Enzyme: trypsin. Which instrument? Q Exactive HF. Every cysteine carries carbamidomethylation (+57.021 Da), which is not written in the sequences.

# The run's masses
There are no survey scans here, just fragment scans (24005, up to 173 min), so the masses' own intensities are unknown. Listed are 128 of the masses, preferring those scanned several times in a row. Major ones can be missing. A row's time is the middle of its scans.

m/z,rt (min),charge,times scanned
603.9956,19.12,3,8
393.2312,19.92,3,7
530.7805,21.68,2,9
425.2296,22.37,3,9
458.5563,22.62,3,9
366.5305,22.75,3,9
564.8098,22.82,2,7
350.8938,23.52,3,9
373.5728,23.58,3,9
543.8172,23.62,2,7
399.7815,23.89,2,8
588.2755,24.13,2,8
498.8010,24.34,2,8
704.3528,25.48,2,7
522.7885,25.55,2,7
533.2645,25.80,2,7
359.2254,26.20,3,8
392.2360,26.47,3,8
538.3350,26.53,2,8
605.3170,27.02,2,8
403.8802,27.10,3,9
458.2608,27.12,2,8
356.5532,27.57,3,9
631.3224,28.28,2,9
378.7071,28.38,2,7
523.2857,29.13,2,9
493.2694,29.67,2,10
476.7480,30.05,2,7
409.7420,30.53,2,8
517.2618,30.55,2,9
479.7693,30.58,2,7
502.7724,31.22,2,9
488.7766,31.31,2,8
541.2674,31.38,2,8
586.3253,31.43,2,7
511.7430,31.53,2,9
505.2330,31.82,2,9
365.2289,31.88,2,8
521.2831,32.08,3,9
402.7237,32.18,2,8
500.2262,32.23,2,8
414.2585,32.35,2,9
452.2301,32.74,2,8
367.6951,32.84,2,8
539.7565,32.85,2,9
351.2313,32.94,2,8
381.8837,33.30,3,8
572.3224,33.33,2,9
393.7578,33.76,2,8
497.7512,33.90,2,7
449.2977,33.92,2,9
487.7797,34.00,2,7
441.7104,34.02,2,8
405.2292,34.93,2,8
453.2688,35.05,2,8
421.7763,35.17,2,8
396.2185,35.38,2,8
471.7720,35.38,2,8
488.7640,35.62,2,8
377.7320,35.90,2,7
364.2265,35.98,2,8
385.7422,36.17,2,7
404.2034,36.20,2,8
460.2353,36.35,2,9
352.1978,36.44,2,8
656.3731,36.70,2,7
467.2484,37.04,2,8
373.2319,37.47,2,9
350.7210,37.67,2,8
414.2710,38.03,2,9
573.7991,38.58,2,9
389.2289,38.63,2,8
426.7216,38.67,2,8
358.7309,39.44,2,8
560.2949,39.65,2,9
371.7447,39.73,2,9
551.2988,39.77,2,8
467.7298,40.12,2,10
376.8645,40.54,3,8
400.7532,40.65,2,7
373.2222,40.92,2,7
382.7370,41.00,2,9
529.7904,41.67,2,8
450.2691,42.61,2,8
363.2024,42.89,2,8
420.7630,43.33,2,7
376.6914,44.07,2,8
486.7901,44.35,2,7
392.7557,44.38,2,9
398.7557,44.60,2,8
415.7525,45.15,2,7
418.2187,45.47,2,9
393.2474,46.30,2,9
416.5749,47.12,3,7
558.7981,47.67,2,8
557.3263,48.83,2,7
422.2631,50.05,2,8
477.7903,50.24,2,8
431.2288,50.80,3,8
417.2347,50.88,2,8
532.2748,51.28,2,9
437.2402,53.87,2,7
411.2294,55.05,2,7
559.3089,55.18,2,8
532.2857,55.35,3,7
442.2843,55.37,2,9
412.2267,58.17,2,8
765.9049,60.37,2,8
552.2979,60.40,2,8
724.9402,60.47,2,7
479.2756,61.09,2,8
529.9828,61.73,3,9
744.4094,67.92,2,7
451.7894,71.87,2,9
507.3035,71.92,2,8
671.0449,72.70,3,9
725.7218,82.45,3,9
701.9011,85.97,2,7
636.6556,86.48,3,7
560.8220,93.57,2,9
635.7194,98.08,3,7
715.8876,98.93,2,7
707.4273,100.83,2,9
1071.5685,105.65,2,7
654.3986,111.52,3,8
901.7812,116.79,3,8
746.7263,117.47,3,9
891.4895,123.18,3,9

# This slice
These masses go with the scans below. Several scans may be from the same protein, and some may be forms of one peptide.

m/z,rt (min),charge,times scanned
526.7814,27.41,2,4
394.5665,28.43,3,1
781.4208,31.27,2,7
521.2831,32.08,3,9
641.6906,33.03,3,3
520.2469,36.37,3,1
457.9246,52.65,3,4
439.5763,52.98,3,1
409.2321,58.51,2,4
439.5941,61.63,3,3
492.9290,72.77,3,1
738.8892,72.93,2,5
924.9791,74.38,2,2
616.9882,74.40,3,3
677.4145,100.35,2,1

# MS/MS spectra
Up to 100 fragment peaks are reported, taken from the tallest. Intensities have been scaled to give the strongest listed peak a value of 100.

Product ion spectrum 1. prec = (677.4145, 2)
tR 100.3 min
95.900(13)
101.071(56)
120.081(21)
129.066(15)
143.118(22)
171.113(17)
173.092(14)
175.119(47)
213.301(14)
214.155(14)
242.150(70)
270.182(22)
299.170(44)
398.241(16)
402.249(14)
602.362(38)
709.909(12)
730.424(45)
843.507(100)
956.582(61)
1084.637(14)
Fragment assignments: {"175.119": "y1 +R", "402.249": "y3 +NL", "602.362": "y5 +SL", "730.424": "y6 +Q", "843.507": "y7 +L", "956.582": "y8 +I", "1084.637": "y9 +Q", "270.182": "b3 +VGL", "398.241": "b4 +Q", "143.118": "internal GL-CO", "171.113": "internal GL", "214.155": "internal LQ-CO", "242.150": "internal LQ", "299.170": "internal GLQ", "101.071": "imm Q"}
Peptide matches:
* VGLQILQSLNLR | almost certain, 99%

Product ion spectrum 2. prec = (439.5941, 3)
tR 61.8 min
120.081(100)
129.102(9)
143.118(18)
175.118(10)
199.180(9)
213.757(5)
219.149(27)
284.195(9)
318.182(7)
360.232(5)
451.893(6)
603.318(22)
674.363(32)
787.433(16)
Fragment assignments: {"175.118": "y1 +R", "360.232": "y3 +GK", "603.318": "y6 +GGE", "674.363": "y7 +A", "787.433": "y8 +L", "219.149": "a2", "284.195": "internal GII", "318.182": "internal FGI", "120.081": "imm F"}
Peptide matches:
* VFGIILAGGEGKR | more likely than not, 70%
* IFGIVLAGGEGKR | less likely, 20%
The fragments do not clearly separate these candidates.
From: Glucose-1-phosphate adenylyltransferase (glgC, A0A2T7WLQ3, Microbacterium testaceum), if the peptide is right

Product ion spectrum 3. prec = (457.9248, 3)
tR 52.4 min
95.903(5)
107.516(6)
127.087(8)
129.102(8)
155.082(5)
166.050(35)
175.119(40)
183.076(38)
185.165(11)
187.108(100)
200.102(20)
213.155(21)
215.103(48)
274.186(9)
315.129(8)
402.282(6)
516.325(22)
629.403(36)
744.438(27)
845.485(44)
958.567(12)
Fragment assignments: {"175.119": "y1 +R", "274.186": "y2 +V", "402.282": "y3 +K", "516.325": "y4 +N", "629.403": "y5 +L", "744.438": "y6 +D", "845.485": "y7 +T", "958.567": "y8 +L", "200.102": "b2 +AQ", "315.129": "b3 +D", "183.076": "b2-NH3", "187.108": "internal DV-CO", "215.103": "internal DV"}
Peptide matches:
* AQDVLTDLNKVR | almost certain, 99%

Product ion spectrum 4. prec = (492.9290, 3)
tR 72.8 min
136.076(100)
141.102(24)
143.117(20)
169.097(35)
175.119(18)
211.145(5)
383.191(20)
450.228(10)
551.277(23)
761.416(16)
Fragment assignments: {"175.119": "y1 +R", "450.228": "y4 +STS", "551.277": "y5 +T", "761.416": "y7 +PL", "143.117": "a2", "141.102": "internal PA-CO", "169.097": "internal PA", "211.145": "internal PL", "383.191": "internal PAVD", "136.076": "imm Y"}
Peptide matches:
* GLYPAVDPLTSTSR | highly likely, 90%

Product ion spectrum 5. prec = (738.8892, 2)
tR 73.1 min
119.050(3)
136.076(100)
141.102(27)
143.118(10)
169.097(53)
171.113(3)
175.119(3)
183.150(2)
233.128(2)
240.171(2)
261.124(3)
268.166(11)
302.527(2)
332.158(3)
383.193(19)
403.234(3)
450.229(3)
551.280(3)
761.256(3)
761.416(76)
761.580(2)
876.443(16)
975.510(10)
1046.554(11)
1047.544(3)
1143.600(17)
The same neutral mass as scan 4, at another charge and at about the same time. Recurring here: scan 4's y1, y4, y5 and y7.
Fragment assignments: {"175.119": "y1 +R", "450.229": "y4 +STS", "551.280": "y5 +T", "761.416": "y7 +PL", "876.443": "y8 +D", "975.510": "y9 +V", "1046.554": "y10 +A", "1143.600": "y11 +P", "171.113": "b2 +GL", "143.118": "a2", "141.102": "internal PA-CO", "169.097": "internal PA", "233.128": "internal YP-CO", "261.124": "internal YP", "268.166": "internal PAV", "332.158": "internal YPA", "383.193": "internal PAVD", "136.076": "imm Y"}
Peptide matches:
* GLYPAVDPLTSTSR | almost certain, 99%

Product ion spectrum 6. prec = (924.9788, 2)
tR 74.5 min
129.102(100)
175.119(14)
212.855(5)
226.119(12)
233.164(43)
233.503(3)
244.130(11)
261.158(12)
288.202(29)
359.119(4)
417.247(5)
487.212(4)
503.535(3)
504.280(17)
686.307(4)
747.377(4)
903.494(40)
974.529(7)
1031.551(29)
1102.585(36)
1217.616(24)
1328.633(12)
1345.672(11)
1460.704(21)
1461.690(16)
Fragment assignments: {"175.119": "y1 +R", "288.202": "y2 +L", "417.247": "y3 +E", "903.494": "y7", "974.529": "y8 +A", "1031.551": "y9 +G", "1102.585": "y10 +A", "1217.616": "y11 +D", "1345.672": "y12 +Q", "1460.704": "y13 +D", "261.158": "b2 +FI", "504.280": "b4 +KD", "747.377": "b6 +QD", "1328.633": "y12-NH3", "233.164": "a2", "226.119": "internal GAP", "244.130": "internal KD", "359.119": "internal DQD", "487.212": "internal KDQD"}
Peptide matches:
* FIKDQDAGAPEFLELR | almost certain, 99%

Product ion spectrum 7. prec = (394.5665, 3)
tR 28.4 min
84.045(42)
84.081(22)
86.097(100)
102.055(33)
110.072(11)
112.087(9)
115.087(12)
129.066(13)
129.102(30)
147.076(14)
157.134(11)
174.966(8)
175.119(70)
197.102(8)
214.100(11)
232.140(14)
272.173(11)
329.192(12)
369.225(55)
Fragment assignments: -
Peptide matches: none found

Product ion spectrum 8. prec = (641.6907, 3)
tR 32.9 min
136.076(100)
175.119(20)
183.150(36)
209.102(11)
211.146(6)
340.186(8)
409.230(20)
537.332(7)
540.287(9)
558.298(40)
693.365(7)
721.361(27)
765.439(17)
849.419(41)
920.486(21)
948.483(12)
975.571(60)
Fragment assignments: {"175.119": "y1 +R", "409.230": "y3 +PH", "765.439": "y6 +EVK", "975.571": "y8 +PI", "558.298": "b6", "721.361": "b7 +Y", "849.419": "b8 +Q", "948.483": "b9 +V", "540.287": "b6-H2O", "693.365": "a7", "340.186": "internal PIE", "136.076": "imm Y"}
Peptide matches:
* RVGGSTYQVPIEVKPHR | almost certain, 99%

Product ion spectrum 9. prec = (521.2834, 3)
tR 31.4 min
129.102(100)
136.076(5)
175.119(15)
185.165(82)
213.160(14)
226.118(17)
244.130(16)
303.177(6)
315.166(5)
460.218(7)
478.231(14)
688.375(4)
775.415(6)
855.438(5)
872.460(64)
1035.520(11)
Fragment assignments: {"175.119": "y1 +R", "303.177": "y2 +Q", "688.375": "y6", "775.415": "y7 +S", "872.460": "y8 +P", "1035.520": "y9 +Y", "213.160": "b2 +VL", "855.438": "y8-NH3", "185.165": "a2", "244.130": "internal DK", "315.166": "internal ADK", "478.231": "internal ADKY", "136.076": "imm Y"}
Peptide matches:
* VLADKYPSATNVQR | almost certain, 99%

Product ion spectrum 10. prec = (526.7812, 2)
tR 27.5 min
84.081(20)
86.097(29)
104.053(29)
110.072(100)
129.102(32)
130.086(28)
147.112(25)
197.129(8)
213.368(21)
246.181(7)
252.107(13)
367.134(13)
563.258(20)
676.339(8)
Fragment assignments: {"147.112": "y1 +K", "246.181": "y2 +V", "252.107": "b2 +HN", "367.134": "b3 +D", "563.258": "b5 +PV", "676.339": "b6 +I", "129.102": "y1-H2O", "130.086": "y1-NH3", "197.129": "internal PV", "84.081": "imm K-NH3", "86.097": "imm L/I", "104.053": "imm M", "110.072": "imm H"}
Peptide matches:
* HNDPVIMVK | highly likely, 90%
* HNDPIVMVK | less likely, 10%
The fragments do not clearly separate these candidates.

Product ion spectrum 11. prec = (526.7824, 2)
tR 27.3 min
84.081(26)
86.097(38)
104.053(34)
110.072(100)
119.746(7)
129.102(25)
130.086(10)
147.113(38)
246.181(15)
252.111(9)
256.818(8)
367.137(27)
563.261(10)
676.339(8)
Same precursor as scan 10 and at about the same time. Recurring here: that scan's b2, b3, b5, b6, y1 and y2.
Fragment assignments: {"147.113": "y1 +K", "246.181": "y2 +V", "252.111": "b2 +HN", "367.137": "b3 +D", "563.261": "b5 +PV", "676.339": "b6 +I", "129.102": "y1-H2O", "130.086": "y1-NH3", "84.081": "imm K-NH3", "86.097": "imm L/I", "104.053": "imm M", "110.072": "imm H"}
Peptide matches:
* HNDPVIMVK | highly likely, 90%
* HNDPIVMVK | less likely, 5%
The fragments do not clearly separate these candidates.

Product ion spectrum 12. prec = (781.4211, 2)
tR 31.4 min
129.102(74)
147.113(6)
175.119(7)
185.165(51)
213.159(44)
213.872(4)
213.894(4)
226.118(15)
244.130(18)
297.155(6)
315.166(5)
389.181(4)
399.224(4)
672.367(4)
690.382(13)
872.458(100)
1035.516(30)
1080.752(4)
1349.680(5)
Same neutral mass as scan 9, in a different charge state and at about the same time. Recurring here: that scan's b2, y1, y8 and y9.
Fragment assignments: {"175.119": "y1 +R", "872.458": "y8", "1035.516": "y9 +Y", "1349.680": "y12 +ADK", "213.159": "b2 +VL", "399.224": "b4 +AD", "690.382": "b6 +KY", "672.367": "b6-H2O", "185.165": "a2", "244.130": "internal DK", "315.166": "internal ADK"}
Peptide matches:
* VLADKYPSATNVQR | highly likely, 90%

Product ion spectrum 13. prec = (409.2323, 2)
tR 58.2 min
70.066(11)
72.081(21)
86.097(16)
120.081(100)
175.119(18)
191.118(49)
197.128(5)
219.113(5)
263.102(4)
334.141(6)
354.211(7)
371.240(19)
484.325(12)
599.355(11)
Fragment assignments: {"175.119": "y1 +R", "371.240": "y3 +PV", "484.325": "y4 +L", "599.355": "y5 +D", "219.113": "b2 +AF", "334.141": "b3 +D", "354.211": "y3-NH3", "191.118": "a2", "197.128": "internal PV", "263.102": "internal FD", "70.066": "imm P", "72.081": "imm V", "86.097": "imm L/I", "120.081": "imm F"}
Peptide matches:
* AFDLPVR | almost certain, 99%

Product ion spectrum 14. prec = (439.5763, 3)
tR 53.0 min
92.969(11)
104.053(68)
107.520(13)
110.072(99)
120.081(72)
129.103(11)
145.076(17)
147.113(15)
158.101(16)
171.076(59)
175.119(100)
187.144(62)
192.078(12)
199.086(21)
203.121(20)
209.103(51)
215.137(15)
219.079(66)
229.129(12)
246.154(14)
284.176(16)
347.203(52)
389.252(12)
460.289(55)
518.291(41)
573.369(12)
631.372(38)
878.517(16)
Fragment assignments: {"175.119": "y1 +R", "246.154": "y2 +A", "347.203": "y3 +T", "460.289": "y4 +L", "573.369": "y5 +L", "878.517": "y8 +TGF", "229.129": "y2-NH3", "203.121": "a2", "187.144": "internal LT-CO", "209.103": "internal AH", "215.137": "internal LT", "104.053": "imm M", "110.072": "imm H", "120.081": "imm F"}
Peptide matches:
* MVAHTGFLLTAR | highly likely, 85%
* MIGHTGFLITAR | less likely, 5%
The fragments do not clearly separate these candidates.

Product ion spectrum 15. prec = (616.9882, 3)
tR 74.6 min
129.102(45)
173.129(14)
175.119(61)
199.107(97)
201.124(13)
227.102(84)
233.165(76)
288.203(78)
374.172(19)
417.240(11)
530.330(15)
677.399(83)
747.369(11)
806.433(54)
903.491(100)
The same neutral mass as scan 6, at another charge and at about the same time. The peaks in common include scan 6's b6, y1, y2, y3 and y7.
Fragment assignments: {"175.119": "y1 +R", "288.203": "y2 +L", "417.240": "y3 +E", "530.330": "y4 +L", "677.399": "y5 +F", "806.433": "y6 +E", "903.491": "y7 +P", "747.369": "b6", "233.165": "a2", "199.107": "internal PE-CO", "227.102": "internal PE", "374.172": "internal PEF"}
Peptide matches:
* FIKDQDAGAPEFLELR | highly likely, 95%

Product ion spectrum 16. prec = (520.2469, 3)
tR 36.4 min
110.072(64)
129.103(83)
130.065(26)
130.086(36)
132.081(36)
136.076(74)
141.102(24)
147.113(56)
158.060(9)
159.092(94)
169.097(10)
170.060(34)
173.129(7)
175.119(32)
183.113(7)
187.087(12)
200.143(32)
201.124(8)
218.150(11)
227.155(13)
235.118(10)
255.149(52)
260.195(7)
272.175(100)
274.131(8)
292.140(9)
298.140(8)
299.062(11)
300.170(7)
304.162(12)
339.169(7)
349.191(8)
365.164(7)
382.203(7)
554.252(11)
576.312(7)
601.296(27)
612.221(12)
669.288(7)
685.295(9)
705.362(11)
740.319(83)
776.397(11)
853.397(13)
Fragment assignments: {"147.113": "y1 +K", "218.150": "y2 +A", "349.191": "y3 +M", "576.312": "y5 +VQ", "705.362": "y6 +E", "776.397": "y7 +A", "292.140": "b3 +GPH", "685.295": "b6 +YET", "129.103": "y1-H2O", "130.086": "y1-NH3", "201.124": "y2-NH3", "274.131": "b3-H2O", "298.140": "internal PAE", "110.072": "imm H", "136.076": "imm Y"}
Peptide matches:
* GPHYETPAEVQMAK with an M+1 precursor | highly likely, 85%
* something else | less likely, 15%
From: Purine nucleoside phosphorylase (DC432_00340, A0A2T7WYP7, Microbacterium testaceum)

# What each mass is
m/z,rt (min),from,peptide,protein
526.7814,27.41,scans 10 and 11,HNDPVIMVK,-
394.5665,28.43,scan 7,unknown,-
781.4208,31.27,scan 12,VLADKYPSATNVQR,-
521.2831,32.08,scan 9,VLADKYPSATNVQR,-
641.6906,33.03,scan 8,RVGGSTYQVPIEVKPHR,-
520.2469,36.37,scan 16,GPHYETPAEVQMAK with an M+1 precursor,Purine nucleoside phosphorylase (A0A2T7WYP7)
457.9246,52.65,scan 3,AQDVLTDLNKVR,-
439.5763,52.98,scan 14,MVAHTGFLLTAR,-
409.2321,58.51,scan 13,AFDLPVR,-
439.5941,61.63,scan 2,VFGIILAGGEGKR (uncertain),"glgC, if the peptide is right"
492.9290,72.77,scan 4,GLYPAVDPLTSTSR,-
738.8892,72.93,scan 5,GLYPAVDPLTSTSR,-
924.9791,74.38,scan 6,FIKDQDAGAPEFLELR,-
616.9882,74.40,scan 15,FIKDQDAGAPEFLELR,-
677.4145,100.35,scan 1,VGLQILQSLNLR,-